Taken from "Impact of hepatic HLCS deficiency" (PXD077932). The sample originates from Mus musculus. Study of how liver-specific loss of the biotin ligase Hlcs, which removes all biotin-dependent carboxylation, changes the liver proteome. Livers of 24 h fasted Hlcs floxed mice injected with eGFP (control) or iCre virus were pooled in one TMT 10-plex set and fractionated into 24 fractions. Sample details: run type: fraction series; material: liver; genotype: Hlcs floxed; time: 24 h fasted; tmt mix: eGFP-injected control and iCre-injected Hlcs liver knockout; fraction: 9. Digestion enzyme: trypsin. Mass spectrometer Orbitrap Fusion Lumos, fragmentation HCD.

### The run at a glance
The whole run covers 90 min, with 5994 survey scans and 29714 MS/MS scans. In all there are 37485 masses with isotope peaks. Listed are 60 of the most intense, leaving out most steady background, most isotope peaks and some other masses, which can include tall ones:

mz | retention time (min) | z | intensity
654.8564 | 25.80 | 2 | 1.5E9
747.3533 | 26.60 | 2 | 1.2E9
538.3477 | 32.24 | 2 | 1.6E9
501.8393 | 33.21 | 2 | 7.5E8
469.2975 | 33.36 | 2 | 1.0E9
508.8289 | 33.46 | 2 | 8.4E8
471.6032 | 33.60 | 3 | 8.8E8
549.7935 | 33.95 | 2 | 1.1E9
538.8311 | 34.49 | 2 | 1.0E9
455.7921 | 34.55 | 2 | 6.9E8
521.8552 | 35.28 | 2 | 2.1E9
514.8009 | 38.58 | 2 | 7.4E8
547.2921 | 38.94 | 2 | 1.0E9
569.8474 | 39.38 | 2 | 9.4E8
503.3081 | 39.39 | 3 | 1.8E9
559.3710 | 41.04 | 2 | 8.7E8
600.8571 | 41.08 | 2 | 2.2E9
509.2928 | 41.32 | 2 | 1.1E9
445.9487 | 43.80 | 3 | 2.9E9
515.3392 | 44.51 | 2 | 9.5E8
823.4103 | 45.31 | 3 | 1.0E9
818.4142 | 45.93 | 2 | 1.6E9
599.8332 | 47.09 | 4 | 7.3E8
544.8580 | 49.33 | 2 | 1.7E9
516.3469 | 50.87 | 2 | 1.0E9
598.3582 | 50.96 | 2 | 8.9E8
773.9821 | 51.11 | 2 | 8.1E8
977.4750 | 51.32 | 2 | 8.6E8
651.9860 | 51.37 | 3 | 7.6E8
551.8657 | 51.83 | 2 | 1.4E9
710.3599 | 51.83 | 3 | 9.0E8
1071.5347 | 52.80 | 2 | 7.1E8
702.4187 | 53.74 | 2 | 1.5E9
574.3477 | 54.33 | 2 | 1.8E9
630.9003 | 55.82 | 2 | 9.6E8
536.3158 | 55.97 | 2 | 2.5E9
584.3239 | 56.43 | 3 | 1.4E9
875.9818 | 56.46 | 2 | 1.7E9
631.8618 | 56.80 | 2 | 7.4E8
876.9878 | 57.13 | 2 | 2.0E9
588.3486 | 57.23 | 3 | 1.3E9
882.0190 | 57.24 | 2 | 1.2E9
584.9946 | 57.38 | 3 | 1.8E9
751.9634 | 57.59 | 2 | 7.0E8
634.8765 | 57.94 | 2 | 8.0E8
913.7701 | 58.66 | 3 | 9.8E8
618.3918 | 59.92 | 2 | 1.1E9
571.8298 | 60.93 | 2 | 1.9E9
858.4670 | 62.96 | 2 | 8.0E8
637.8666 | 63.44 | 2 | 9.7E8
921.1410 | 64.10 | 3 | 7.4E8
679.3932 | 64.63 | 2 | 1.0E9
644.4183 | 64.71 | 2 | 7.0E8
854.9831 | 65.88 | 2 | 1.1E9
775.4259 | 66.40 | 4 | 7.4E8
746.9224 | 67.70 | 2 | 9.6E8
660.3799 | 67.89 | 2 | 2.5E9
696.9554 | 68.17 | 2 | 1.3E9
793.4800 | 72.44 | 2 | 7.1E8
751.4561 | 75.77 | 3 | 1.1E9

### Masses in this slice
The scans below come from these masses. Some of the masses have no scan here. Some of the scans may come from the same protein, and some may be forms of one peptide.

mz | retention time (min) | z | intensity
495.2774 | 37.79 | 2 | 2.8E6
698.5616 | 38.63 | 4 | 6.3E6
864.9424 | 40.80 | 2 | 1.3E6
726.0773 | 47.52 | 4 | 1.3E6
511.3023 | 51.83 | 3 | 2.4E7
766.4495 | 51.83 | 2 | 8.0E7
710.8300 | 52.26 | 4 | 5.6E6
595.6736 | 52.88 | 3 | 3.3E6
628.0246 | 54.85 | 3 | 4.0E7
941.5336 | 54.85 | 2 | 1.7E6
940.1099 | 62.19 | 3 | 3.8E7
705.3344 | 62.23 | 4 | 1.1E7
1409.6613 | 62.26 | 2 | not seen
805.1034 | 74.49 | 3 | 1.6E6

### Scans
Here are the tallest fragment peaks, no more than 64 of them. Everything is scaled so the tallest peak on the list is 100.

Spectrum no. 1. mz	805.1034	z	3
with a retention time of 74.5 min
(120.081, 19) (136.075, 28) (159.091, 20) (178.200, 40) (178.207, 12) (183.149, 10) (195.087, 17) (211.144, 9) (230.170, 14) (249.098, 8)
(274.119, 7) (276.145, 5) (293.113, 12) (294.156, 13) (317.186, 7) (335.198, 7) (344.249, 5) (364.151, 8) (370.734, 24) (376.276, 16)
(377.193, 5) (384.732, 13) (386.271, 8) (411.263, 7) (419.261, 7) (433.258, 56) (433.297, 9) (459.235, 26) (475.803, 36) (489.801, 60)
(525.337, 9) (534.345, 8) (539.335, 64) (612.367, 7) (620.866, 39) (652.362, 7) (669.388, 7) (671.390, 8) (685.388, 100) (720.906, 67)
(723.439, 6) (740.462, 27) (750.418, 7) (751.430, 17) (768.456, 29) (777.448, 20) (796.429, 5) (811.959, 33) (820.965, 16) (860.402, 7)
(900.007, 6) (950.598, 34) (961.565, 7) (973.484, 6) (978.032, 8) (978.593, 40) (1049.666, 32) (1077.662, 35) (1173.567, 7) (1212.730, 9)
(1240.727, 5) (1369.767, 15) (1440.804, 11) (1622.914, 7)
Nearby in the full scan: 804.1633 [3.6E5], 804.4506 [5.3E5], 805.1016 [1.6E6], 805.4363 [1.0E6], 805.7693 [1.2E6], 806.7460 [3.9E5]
Peak assignments:
* 459.235 = y4
* 860.402 = y7 +SWQ
* 973.484 = y8 +L
* 1173.567 = y10 +EA
* 386.271 = b1 +(+229.16)-R
* 612.367 = b3 +PE
* 669.388 = b4 +G
* 335.198 = b4^2
* 768.456 = b5 +V
* 384.732 = b5^2
* 433.258 = b6^2 +P
* 978.593 = b7 +L
* 489.801 = b7^2
* 1077.662 = b8 +V
* 539.335 = b8^2
* 1240.727 = b9 +Y
* 620.866 = b9^2
* 1369.767 = b10 +E
* 685.388 = b10^2
* 1440.804 = b11 +A
* 720.906 = b11^2
* 777.448 = b12^2 +L
* 820.965 = b13^2 +S
* 978.032 = b15^2 +WQ
* 652.362 = b4-NH3
* 751.430 = b5-NH3
* 961.565 = b7-NH3
* 1622.914 = b13-H2O
* 811.959 = b13-H2O^2
* 740.462 = a5
* 950.598 = a7
* 1049.666 = a8
* 1212.730 = a9
* 183.149 = int. PL-CO
* 195.087 = int. HG
* 211.144 = int. PL
* 274.119 = int. SW
* 293.113 = int. YE
* 294.156 = int. HGV
* 364.151 = int. YEA
* 120.081 = imm F
* 136.075 = imm Y
* 159.091 = imm W
* 230.170 = tag ion
Candidate: (+229.16)-RPEGVPLVYEALSWQHGVF
Match probability: 99%
Protein: Phosphoenolpyruvate carboxykinase, cytosolic [GTP] (Pck1, Q9Z2V4)

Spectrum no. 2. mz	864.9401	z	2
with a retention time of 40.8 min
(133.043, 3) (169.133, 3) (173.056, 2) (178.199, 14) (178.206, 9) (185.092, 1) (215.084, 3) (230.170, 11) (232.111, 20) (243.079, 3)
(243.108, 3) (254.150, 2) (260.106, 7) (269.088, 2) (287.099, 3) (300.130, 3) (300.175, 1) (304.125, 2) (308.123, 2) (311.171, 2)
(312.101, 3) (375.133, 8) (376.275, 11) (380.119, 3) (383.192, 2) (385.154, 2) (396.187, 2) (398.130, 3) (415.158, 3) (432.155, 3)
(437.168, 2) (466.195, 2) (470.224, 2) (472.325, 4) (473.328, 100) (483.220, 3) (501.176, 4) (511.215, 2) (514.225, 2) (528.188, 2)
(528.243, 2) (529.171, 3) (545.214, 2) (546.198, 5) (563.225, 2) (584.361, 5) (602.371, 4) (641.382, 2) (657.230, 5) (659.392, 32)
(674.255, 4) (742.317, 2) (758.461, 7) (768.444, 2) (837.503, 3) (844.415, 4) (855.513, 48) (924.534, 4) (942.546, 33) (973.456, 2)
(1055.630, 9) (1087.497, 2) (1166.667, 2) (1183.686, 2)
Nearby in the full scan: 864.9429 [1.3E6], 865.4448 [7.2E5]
Peak assignments:
* 376.275 = y1 +K(+229.16)
* 473.328 = y2 +P
* 602.371 = y3 +E
* 659.392 = y4 +G
* 758.461 = y5 +V
* 855.513 = y6 +P
* 942.546 = y7 +S
* 1055.630 = y8 +L
* 1183.686 = y9 +Q
* 260.106 = b2 +C(+57.02)V
* 375.133 = b3 +D
* 432.155 = b4 +G
* 546.198 = b5 +N
* 674.255 = b6 +Q
* 584.361 = y3-H2O
* 641.382 = y4-H2O
* 837.503 = y6-H2O
* 924.534 = y7-H2O
* 1166.667 = y9-NH3
* 528.188 = b5-H2O
* 529.171 = b5-NH3
* 657.230 = b6-NH3
* 133.043 = a1
* 232.111 = a2
* 173.056 = int. DG
* 185.092 = int. SP
* 243.108 = int. NQ
* 254.150 = int. PVG
* 287.099 = int. DGN
* 300.130 = int. GNQ
* 383.192 = int. PVGE
* 415.158 = int. DGNQ
* 230.170 = tag ion
Candidate: C(+57.02)VDGNQLSPVGEPK(+229.16)
Match probability: 99%
Protein: Liprin-beta-2 (Ppfibp2, O35711)

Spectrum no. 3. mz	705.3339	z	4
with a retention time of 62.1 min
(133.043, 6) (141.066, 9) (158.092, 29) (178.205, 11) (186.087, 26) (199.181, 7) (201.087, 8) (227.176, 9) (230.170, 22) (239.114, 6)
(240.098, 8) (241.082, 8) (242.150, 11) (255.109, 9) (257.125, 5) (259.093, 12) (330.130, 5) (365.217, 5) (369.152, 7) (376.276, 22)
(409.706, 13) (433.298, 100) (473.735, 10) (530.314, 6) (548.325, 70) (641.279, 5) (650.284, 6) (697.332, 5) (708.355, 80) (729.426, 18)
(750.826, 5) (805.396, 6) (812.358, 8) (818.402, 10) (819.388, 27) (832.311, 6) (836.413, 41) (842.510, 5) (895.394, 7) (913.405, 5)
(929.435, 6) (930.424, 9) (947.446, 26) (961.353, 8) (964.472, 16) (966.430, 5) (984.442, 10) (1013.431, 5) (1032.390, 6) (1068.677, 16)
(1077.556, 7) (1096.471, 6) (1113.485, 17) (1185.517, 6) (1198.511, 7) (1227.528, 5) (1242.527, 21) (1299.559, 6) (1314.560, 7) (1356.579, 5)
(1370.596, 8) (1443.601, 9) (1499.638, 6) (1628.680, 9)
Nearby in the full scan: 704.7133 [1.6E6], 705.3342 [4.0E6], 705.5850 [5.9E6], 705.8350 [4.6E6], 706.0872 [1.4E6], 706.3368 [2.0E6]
Peak assignments:
* 376.276 = y1 +K(+229.16)
* 433.298 = y2 +G
* 548.325 = y3 +D
* 708.355 = y4 +C(+57.02)
* 836.413 = y5 +Q
* 964.472 = y6 +Q
* 1077.556 = y7 +L
* 186.087 = b2 +NA
* 805.396 = b8
* 1198.511 = b11 +YDD
* 1299.559 = b12 +T
* 650.284 = b12^2
* 1370.596 = b13 +A
* 1499.638 = b14 +E
* 1628.680 = b15 +E
* 530.314 = y3-H2O
* 818.402 = y5-H2O
* 819.388 = y5-NH3
* 409.706 = y5-H2O^2
* 947.446 = y6-NH3
* 473.735 = y6-H2O^2
* 255.109 = b3-H2O
* 369.152 = b4-H2O
* 641.279 = b12-H2O^2
* 158.092 = a2
* 199.181 = int. IL-CO
* 201.087 = int. AE
* 227.176 = int. IL
* 241.082 = int. EE-H2O
* 242.150 = int. LQ
* 257.125 = int. QQ
* 259.093 = int. EE
* 330.130 = int. AEE
* 697.332 = int. PLAHYD
* 133.043 = imm C(cam)
* 230.170 = tag ion
Candidate: NASNPLAHYDDTAEEILQQC(+57.02)DGK(+229.16)
Match probability: 99%
Protein: Cystathionine beta-synthase (Cbs, Q91WT9)

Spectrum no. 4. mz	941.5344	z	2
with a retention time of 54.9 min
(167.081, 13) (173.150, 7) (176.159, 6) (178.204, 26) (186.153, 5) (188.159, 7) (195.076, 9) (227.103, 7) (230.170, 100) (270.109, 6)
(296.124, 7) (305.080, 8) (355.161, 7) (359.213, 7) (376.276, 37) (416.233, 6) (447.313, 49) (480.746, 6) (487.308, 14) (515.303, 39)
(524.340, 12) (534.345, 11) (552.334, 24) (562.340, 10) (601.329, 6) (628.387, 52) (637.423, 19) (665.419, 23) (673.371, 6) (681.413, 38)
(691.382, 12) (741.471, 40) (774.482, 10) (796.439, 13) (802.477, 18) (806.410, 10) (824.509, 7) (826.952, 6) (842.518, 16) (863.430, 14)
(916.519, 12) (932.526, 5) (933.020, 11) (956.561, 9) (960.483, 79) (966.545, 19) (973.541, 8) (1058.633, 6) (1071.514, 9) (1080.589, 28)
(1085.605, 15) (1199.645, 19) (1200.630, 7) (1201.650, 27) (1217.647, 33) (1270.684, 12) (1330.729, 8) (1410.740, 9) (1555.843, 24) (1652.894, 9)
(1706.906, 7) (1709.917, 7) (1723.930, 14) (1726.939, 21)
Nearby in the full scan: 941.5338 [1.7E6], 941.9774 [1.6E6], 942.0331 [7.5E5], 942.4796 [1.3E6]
Peak assignments:
* 376.276 = y1 +K(+229.16)
* 447.313 = y2 +A
* 534.345 = y3 +S
* 681.413 = y4 +F
* 796.439 = y5 +D
* 966.545 = y7 +GL
* 1080.589 = y8 +N
* 1217.647 = y9 +H
* 1330.729 = y10 +L
* 1555.843 = y12 +PQ
* 552.334 = b3 +(+229.16)-PPQ
* 665.419 = b4 +L
* 802.477 = b5 +H
* 916.519 = b6 +N
* 973.541 = b7 +G
* 1201.650 = b9 +LD
* 601.329 = b9^2
* 1199.645 = y9-H2O
* 1200.630 = y9-NH3
* 524.340 = a3
* 637.423 = a4
* 774.482 = a5
* 932.526 = precursor-H2O^2
* 933.020 = precursor-NH3^2
* 230.170 = tag ion
Candidate: (+229.16)-PPQLHNGLDFSAK(+229.16)
Match probability: 99%
Protein: Phosphoenolpyruvate carboxykinase, cytosolic [GTP] (Pck1, Q9Z2V4)

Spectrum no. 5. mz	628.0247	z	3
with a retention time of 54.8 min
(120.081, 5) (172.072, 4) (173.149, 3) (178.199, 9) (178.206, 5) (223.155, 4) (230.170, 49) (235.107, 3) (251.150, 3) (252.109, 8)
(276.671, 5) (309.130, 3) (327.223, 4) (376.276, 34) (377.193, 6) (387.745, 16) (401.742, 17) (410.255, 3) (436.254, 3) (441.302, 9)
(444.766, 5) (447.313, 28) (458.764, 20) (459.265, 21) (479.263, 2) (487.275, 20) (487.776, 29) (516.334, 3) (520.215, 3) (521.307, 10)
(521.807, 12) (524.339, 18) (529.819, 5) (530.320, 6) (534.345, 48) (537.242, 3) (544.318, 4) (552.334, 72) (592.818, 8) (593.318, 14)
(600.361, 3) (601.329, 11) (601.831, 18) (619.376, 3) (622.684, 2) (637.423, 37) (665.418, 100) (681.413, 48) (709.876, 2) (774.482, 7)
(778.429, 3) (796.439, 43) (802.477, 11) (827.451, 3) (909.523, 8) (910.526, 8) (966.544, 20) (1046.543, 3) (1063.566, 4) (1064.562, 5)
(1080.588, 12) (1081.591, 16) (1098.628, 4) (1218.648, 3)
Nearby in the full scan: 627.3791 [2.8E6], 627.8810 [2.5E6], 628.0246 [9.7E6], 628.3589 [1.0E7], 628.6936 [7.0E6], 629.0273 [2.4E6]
Same neutral mass as scan 4, in a different charge state and at about the same time. Recurring here: scan 4's b9^2, y1, y2, y3, y4, y5, y7 and y8.
Peak assignments:
* 376.276 = y1 +K(+229.16)
* 447.313 = y2 +A
* 534.345 = y3 +S
* 681.413 = y4 +F
* 796.439 = y5 +D
* 909.523 = y6 +L
* 966.544 = y7 +G
* 1080.588 = y8 +N
* 778.429 = y12^2
* 327.223 = b1 +(+229.16)-P
* 552.334 = b3 +PQ
* 665.418 = b4 +L
* 802.477 = b5 +H
* 401.742 = b5^2
* 458.764 = b6^2 +N
* 487.275 = b7^2 +G
* 601.329 = b9^2 +LD
* 516.334 = y3-H2O
* 1063.566 = y8-NH3
* 592.818 = b9-NH3^2
* 524.339 = a3
* 637.423 = a4
* 774.482 = a5
* 172.072 = int. NG
* 223.155 = int. LH-CO
* 235.107 = int. FS
* 251.150 = int. LH
* 252.109 = int. HN
* 309.130 = int. HNG
* 120.081 = imm F
* 230.170 = tag ion
* 459.265 = b6^2 iso1
* 910.526 = y6 iso1
* 1064.562 = y8-NH3 iso1
Candidate: (+229.16)-PPQLHNGLDFSAK(+229.16)
Match probability: 99%
Protein: Phosphoenolpyruvate carboxykinase, cytosolic [GTP] (Pck1, Q9Z2V4)

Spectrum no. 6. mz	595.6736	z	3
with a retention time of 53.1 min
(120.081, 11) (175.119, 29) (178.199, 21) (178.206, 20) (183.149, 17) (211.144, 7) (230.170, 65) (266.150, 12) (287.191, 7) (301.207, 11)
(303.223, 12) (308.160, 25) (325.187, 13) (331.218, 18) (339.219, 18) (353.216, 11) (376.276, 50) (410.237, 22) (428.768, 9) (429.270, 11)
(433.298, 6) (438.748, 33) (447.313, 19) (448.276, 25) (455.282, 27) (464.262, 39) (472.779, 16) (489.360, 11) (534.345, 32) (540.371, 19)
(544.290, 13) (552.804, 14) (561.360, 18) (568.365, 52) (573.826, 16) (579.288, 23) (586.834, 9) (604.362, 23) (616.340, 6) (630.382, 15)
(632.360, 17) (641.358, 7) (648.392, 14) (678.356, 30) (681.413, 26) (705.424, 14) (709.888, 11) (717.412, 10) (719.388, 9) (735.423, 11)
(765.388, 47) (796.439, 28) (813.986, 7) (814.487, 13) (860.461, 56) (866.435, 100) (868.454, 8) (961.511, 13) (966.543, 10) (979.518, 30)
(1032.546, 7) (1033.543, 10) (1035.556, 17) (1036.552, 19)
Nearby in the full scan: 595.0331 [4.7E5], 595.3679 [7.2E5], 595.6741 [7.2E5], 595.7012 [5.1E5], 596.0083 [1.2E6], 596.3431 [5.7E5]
Against scan 5, the neutral mass is about 97.05 Da lighter. The peaks in common include scan 5's y1, y2, y3, y4, y5 and y7. Moved by the same mass, divided by the ion's charge: that scan's b3 to 455.282 (b2 here), b4 to 568.365 (b3 here), b5 to 705.424 (b4 here), b5^2 to 353.216 (b4^2 here), b6^2 to 410.237 (b5^2 here).
Peak assignments:
* 376.276 = y1 +K(+229.16)
* 447.313 = y2 +A
* 534.345 = y3 +S
* 681.413 = y4 +F
* 796.439 = y5 +D
* 966.543 = y7 +GL
* 455.282 = b2 +(+229.16)-PQ
* 568.365 = b3 +L
* 705.424 = b4 +H
* 353.216 = b4^2
* 410.237 = b5^2 +N
* 438.748 = b6^2 +G
* 552.804 = b8^2 +LD
* 544.290 = b8-NH3^2
* 540.371 = a3
* 120.081 = imm F
* 230.170 = tag ion
Candidate: (+229.16)-PQLHNGLDFSAK(+229.16)
Match probability: 99%
Protein: Phosphoenolpyruvate carboxykinase, cytosolic [GTP] (Pck1, Q9Z2V4)

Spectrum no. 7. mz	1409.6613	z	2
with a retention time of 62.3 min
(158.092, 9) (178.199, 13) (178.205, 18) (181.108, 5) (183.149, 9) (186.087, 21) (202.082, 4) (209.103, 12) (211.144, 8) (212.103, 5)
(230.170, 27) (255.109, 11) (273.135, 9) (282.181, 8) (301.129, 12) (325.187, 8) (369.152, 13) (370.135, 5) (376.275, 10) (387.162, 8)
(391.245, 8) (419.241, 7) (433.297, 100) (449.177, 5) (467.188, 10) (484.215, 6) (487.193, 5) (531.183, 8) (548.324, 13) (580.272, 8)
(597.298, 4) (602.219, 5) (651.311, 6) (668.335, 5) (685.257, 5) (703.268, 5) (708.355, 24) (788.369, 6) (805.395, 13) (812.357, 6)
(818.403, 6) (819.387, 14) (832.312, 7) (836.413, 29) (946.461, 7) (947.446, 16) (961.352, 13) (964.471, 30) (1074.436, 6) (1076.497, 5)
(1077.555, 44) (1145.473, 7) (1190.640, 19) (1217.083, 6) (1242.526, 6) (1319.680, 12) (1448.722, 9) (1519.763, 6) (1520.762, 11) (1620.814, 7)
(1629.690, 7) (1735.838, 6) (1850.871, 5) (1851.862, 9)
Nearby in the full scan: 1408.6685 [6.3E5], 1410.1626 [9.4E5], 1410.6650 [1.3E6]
Same neutral mass as scan 3, in a different charge state and at about the same time. The peaks in common include that scan's b8, y1, y2, y3, y4, y5, y6 and y7.
Peak assignments:
* 376.275 = y1 +K(+229.16)
* 433.297 = y2 +G
* 548.324 = y3 +D
* 708.355 = y4 +C(+57.02)
* 836.413 = y5 +Q
* 964.471 = y6 +Q
* 1077.555 = y7 +L
* 1190.640 = y8 +I
* 1319.680 = y9 +E
* 1448.722 = y10 +E
* 1519.763 = y11 +A
* 1620.814 = y12 +T
* 1735.838 = y13 +D
* 1850.871 = y14 +D
* 186.087 = b2 +NA
* 387.162 = b4 +SN
* 484.215 = b5 +P
* 597.298 = b6 +L
* 668.335 = b7 +A
* 805.395 = b8 +H
* 818.403 = y5-H2O
* 819.387 = y5-NH3
* 946.461 = y6-H2O
* 947.446 = y6-NH3
* 255.109 = b3-H2O
* 369.152 = b4-H2O
* 370.135 = b4-NH3
* 467.188 = b5-NH3
* 580.272 = b6-NH3
* 651.311 = b7-NH3
* 788.369 = b8-NH3
* 158.092 = a2
* 181.108 = int. AH-CO
* 183.149 = int. PL-CO
* 202.082 = int. SN
* 209.103 = int. AH
* 211.144 = int. PL
* 212.103 = int. NP
* 273.135 = int. HY-CO
* 282.181 = int. PLA
* 301.129 = int. HY
* 325.187 = int. NPL
* 419.241 = int. PLAH
* 487.193 = int. AHYD
* 531.183 = int. HYDD
* 230.170 = tag ion
* 1520.762 = y11 iso1
* 1851.862 = y14 iso1
Candidate: NASNPLAHYDDTAEEILQQC(+57.02)DGK(+229.16)
Match probability: 99%
Protein: Cystathionine beta-synthase (Cbs, Q91WT9)

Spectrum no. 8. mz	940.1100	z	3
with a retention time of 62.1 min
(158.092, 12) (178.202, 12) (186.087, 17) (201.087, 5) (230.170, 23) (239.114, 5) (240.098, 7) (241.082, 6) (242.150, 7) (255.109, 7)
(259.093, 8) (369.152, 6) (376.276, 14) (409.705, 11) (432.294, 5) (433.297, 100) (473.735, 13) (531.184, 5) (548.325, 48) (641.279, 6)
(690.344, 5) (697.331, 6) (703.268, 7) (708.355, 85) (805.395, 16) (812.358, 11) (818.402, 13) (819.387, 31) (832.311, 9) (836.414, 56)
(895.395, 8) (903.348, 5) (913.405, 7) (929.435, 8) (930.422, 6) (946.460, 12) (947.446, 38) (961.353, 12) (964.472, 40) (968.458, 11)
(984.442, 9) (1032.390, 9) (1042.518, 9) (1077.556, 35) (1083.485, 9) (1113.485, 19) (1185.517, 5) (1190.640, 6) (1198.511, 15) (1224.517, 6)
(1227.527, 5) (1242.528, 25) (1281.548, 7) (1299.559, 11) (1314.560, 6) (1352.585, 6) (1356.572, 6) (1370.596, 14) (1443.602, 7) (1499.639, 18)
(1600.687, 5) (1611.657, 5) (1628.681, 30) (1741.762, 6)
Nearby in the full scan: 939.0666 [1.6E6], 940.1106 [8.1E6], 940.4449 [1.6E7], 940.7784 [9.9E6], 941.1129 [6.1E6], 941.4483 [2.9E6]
The same neutral mass as scan 7, at another charge and at about the same time. Recurring here: that scan's y1, y2, y3, y4, y5, y6, y7 and y8.
Peak assignments:
* 376.276 = y1 +K(+229.16)
* 433.297 = y2 +G
* 548.325 = y3 +D
* 708.355 = y4 +C(+57.02)
* 836.414 = y5 +Q
* 964.472 = y6 +Q
* 1077.556 = y7 +L
* 1190.640 = y8 +I
* 186.087 = b2 +NA
* 805.395 = b8
* 968.458 = b9 +Y
* 1083.485 = b10 +D
* 1198.511 = b11 +D
* 1299.559 = b12 +T
* 1370.596 = b13 +A
* 1499.639 = b14 +E
* 1628.681 = b15 +E
* 1741.762 = b16 +I
* 690.344 = y4-H2O
* 818.402 = y5-H2O
* 819.387 = y5-NH3
* 409.705 = y5-H2O^2
* 946.460 = y6-H2O
* 947.446 = y6-NH3
* 473.735 = y6-H2O^2
* 255.109 = b3-H2O
* 369.152 = b4-H2O
* 1281.548 = b12-H2O
* 641.279 = b12-H2O^2
* 1352.585 = b13-H2O
* 1611.657 = b15-NH3
* 158.092 = a2
* 1600.687 = a15
* 201.087 = int. AE
* 241.082 = int. EE-H2O
* 242.150 = int. LQ
* 259.093 = int. EE
* 531.184 = int. HYDD
* 697.331 = int. PLAHYD
* 230.170 = tag ion
Candidate: NASNPLAHYDDTAEEILQQC(+57.02)DGK(+229.16)
Match probability: 99%
Protein: Cystathionine beta-synthase (Cbs, Q91WT9)

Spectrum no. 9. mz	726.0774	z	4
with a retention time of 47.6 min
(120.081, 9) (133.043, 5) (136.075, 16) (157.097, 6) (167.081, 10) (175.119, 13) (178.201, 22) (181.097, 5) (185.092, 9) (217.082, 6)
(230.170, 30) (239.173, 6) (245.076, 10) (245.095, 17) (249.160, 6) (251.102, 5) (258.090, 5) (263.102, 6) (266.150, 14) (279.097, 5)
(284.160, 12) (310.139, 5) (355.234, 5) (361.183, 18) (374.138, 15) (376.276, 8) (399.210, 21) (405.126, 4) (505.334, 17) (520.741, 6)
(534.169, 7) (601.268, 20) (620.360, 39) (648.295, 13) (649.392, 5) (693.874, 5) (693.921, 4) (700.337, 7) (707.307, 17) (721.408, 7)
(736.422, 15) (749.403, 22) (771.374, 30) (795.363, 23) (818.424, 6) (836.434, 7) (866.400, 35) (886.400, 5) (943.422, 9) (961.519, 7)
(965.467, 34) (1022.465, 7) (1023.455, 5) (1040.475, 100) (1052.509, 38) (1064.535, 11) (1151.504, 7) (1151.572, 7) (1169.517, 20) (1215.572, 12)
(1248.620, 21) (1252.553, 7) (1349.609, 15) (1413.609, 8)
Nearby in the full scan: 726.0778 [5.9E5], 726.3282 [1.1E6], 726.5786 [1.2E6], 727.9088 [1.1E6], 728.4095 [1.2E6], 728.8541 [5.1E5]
Peak assignments:
* 175.119 = y1 +R
* 399.210 = y3 +SH
* 601.268 = y5 +SD
* 700.337 = y6 +V
* 771.374 = y7 +A
* 886.400 = y8 +D
* 943.422 = y9 +G
* 1040.475 = y10 +P
* 520.741 = y10^2
* 1169.517 = y11 +E
* 1413.609 = y13 +PM(+15.99)
* 707.307 = y13^2
* 505.334 = b2 +K(+229.16)F
* 620.360 = b3 +D
* 749.403 = b4 +E
* 836.434 = b5 +S
* 1052.509 = b7 +TD
* 1215.572 = b8 +Y
* 1022.465 = y10-H2O
* 1023.455 = y10-NH3
* 1151.504 = y11-H2O
* 1252.553 = y12-CH4SO
* 1349.609 = y13-CH4SO
* 818.424 = b5-H2O
* 721.408 = a4
* 217.082 = int. ES
* 245.076 = int. DE
* 245.095 = int. PM(+15.99)
* 251.102 = int. DY-CO
* 258.090 = int. C(+57.02)P
* 263.102 = int. FD
* 279.097 = int. DY
* 374.138 = int. PM(+15.99)E
* 405.126 = int. C(+57.02)PM(+15.99)
* 534.169 = int. C(+57.02)PM(+15.99)E
* 120.081 = imm F
* 133.043 = imm C(cam)
* 136.075 = imm Y
* 230.170 = tag ion
Candidate: K(+229.16)FDESTDYIC(+57.02)PM(+15.99)EPGDAVSDSHR
Match probability: 90%
Next best: K(+229.16)FDESTDYIC(+57.02)P(+15.99)MEPGDAVSDSHR, 10%
The site of the modification is ambiguous.
Protein: Liprin-beta-2 (Ppfibp2, O35711)

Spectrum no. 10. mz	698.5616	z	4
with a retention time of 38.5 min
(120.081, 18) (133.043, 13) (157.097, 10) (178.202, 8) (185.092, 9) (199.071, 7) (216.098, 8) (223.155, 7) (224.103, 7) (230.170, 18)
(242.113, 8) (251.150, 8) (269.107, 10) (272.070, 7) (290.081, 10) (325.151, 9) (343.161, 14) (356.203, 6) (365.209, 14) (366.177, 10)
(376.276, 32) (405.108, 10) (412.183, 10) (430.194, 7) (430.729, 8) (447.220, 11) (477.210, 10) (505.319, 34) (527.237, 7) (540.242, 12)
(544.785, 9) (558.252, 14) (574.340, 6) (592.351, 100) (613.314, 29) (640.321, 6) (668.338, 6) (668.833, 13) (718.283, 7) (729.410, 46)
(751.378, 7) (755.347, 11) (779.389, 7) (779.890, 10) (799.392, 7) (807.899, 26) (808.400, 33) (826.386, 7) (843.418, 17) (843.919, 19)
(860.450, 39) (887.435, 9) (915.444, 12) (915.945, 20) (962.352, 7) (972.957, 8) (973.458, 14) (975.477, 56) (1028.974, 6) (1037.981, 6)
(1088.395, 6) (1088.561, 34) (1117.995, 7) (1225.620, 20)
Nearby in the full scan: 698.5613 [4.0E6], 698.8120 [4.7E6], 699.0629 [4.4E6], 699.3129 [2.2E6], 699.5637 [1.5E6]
Peak assignments:
* 376.276 = y1 +K(+229.16)
* 505.319 = y2 +E
* 592.351 = y3 +S
* 729.410 = y4 +H
* 365.209 = y4^2
* 860.450 = y5 +M
* 430.729 = y5^2
* 975.477 = y6 +D
* 1088.561 = y7 +L
* 544.785 = y7^2
* 1225.620 = y8 +H
* 613.314 = y8^2
* 779.389 = y11^2 +GFQ
* 807.899 = y12^2 +G
* 843.418 = y13^2 +A
* 915.444 = y15^2 +GS
* 972.957 = y16^2 +D
* 185.092 = b2 +PS
* 242.113 = b3 +G
* 343.161 = b4 +T
* 430.194 = b5 +S
* 558.252 = b6 +Q
* 718.283 = b7 +C(+57.02)
* 962.352 = b9 +ED
* 574.340 = y3-H2O
* 356.203 = y4-H2O^2
* 668.338 = y9-H2O^2
* 668.833 = y9-NH3^2
* 799.392 = y12-NH3^2
* 1028.974 = y17-NH3^2
* 224.103 = b3-H2O
* 325.151 = b4-H2O
* 412.183 = b5-H2O
* 540.242 = b6-H2O
* 1088.395 = b11-H2O
* 157.097 = a2
* 216.098 = int. SQ
* 223.155 = int. HL-CO
* 251.150 = int. HL
* 269.107 = int. MH
* 272.070 = int. C(+57.02)E-H2O
* 290.081 = int. C(+57.02)E
* 366.177 = int. HLD
* 405.108 = int. C(+57.02)ED
* 120.081 = imm F
* 133.043 = imm C(cam)
* 230.170 = tag ion
* 779.890 = y11^2 iso1
* 808.400 = y12^2 iso1
* 843.919 = y13^2 iso1
* 915.945 = y15^2 iso1
* 973.458 = y16^2 iso1
Candidate: PSGTSQC(+57.02)EDGSAGGFQHLDMHSEK(+229.16)
Match probability: 99%
Protein: Cystathionine beta-synthase (Cbs, Q91WT9)

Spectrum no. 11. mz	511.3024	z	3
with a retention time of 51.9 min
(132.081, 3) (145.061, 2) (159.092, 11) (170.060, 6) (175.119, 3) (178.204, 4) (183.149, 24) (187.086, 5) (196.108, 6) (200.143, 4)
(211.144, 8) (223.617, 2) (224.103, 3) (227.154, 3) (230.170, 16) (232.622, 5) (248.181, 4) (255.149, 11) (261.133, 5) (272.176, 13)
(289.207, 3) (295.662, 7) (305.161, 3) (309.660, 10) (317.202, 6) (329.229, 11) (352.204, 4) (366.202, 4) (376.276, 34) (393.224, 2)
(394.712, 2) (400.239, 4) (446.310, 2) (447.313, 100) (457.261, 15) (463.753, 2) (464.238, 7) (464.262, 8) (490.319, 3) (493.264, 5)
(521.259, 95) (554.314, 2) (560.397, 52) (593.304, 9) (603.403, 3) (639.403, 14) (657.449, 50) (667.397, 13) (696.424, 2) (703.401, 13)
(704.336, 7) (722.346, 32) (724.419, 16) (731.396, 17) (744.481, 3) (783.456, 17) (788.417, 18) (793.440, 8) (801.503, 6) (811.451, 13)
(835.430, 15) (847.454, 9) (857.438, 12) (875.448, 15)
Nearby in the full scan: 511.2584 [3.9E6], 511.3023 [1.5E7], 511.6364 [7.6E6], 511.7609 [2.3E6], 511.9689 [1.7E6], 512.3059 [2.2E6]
Peak assignments:
* 376.276 = y1 +K(+229.16)
* 447.313 = y2 +A
* 560.397 = y3 +L
* 657.449 = y4 +P
* 329.229 = y4^2
* 744.481 = y5 +S
* 801.503 = y6 +G
* 317.202 = b1 +(+229.16)-S
* 464.238 = b2 +M(+15.99)
* 521.259 = b3 +G
* 731.396 = b5 +PL
* 788.417 = b6 +G
* 875.448 = b7 +S
* 400.239 = b2-CH4SO
* 457.261 = b3-CH4SO
* 554.314 = b4-CH4SO
* 667.397 = b5-CH4SO
* 724.419 = b6-CH4SO
* 811.451 = b7-CH4SO
* 857.438 = b7-H2O
* 289.207 = a1
* 493.264 = a3
* 703.401 = a5
* 847.454 = a7
* 145.061 = int. GS
* 183.149 = int. PL-CO
* 211.144 = int. PL
* 230.170 = tag ion
Candidate: (+229.16)-SM(+15.99)GPLGSPLAK(+229.16)
Match probability: 99%
Protein: Phosphoenolpyruvate carboxykinase, cytosolic [GTP] (Pck1, Q9Z2V4)

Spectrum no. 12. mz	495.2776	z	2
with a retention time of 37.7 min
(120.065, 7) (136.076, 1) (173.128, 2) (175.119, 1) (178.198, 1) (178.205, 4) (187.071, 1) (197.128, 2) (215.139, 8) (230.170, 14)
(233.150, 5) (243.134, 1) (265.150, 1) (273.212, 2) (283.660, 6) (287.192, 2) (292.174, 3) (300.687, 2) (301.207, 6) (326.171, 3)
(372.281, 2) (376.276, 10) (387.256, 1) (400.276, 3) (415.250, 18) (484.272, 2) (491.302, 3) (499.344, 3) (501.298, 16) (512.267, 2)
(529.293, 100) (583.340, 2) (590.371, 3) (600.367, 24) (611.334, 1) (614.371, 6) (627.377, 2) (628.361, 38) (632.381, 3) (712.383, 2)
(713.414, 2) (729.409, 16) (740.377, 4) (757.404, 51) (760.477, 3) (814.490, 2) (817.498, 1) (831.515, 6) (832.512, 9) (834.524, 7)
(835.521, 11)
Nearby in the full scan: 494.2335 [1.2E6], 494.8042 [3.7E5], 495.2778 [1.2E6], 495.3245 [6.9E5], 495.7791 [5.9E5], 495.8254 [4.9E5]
Peak assignments:
* 120.065 = y1 +T
* 233.150 = y2 +L
* 301.207 = b1 +(+229.16)-A
* 415.250 = b2 +N
* 529.293 = b3 +N
* 628.361 = b4 +V
* 757.404 = b5 +E
* 215.139 = y2-H2O
* 512.267 = b3-NH3
* 611.334 = b4-NH3
* 740.377 = b5-NH3
* 273.212 = a1
* 387.256 = a2
* 501.298 = a3
* 600.367 = a4
* 729.409 = a5
* 243.134 = int. EL
* 230.170 = tag ion
Candidate: (+229.16)-ANNVELT
Match probability: 99%
Protein: UPF0696 protein C11orf68 homolog (Bles03, Q8VD62)

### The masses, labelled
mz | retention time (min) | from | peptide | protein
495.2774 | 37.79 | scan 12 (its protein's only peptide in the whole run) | (+229.16)-ANNVELT | Bles03 (rests on one peptide)
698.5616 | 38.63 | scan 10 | PSGTSQC(+57.02)EDGSAGGFQHLDMHSEK(+229.16) | Cbs
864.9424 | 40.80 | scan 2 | C(+57.02)VDGNQLSPVGEPK(+229.16) | Ppfibp2
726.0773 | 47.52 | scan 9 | K(+229.16)FDESTDYIC(+57.02)PM(+15.99)EPGDAVSDSHR (site uncertain) | Ppfibp2
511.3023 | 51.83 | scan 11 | (+229.16)-SM(+15.99)GPLGSPLAK(+229.16) | Pck1
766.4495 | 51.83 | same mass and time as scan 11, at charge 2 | (+229.16)-SM(+15.99)GPLGSPLAK(+229.16) | Pck1
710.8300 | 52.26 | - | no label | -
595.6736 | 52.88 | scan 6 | (+229.16)-PQLHNGLDFSAK(+229.16) | Pck1
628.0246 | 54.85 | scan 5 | (+229.16)-PPQLHNGLDFSAK(+229.16) | Pck1
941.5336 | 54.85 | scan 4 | (+229.16)-PPQLHNGLDFSAK(+229.16) | Pck1
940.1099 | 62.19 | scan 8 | NASNPLAHYDDTAEEILQQC(+57.02)DGK(+229.16) | Cbs
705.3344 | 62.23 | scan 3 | NASNPLAHYDDTAEEILQQC(+57.02)DGK(+229.16) | Cbs
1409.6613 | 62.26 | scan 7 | NASNPLAHYDDTAEEILQQC(+57.02)DGK(+229.16) | Cbs
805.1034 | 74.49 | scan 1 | (+229.16)-RPEGVPLVYEALSWQHGVF | Pck1

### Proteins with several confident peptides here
- Scans 1, 4, 5, 6 and 11: 4 peptides of Phosphoenolpyruvate carboxykinase, cytosolic [GTP] (Pck1, Q9Z2V4). These scans cover residues 2-14, 145-155 and 437-455 of its 622 residues.
- Scans 2 and 9: 2 peptides of Liprin-beta-2 (Ppfibp2, O35711). These scans cover residues 398-411 and 834-856 of its 882 residues.
- Scans 3, 7, 8 and 10: 2 peptides of Cystathionine beta-synthase (Cbs, Q91WT9). These scans cover residues 2-25 and 222-244 of its 561 residues.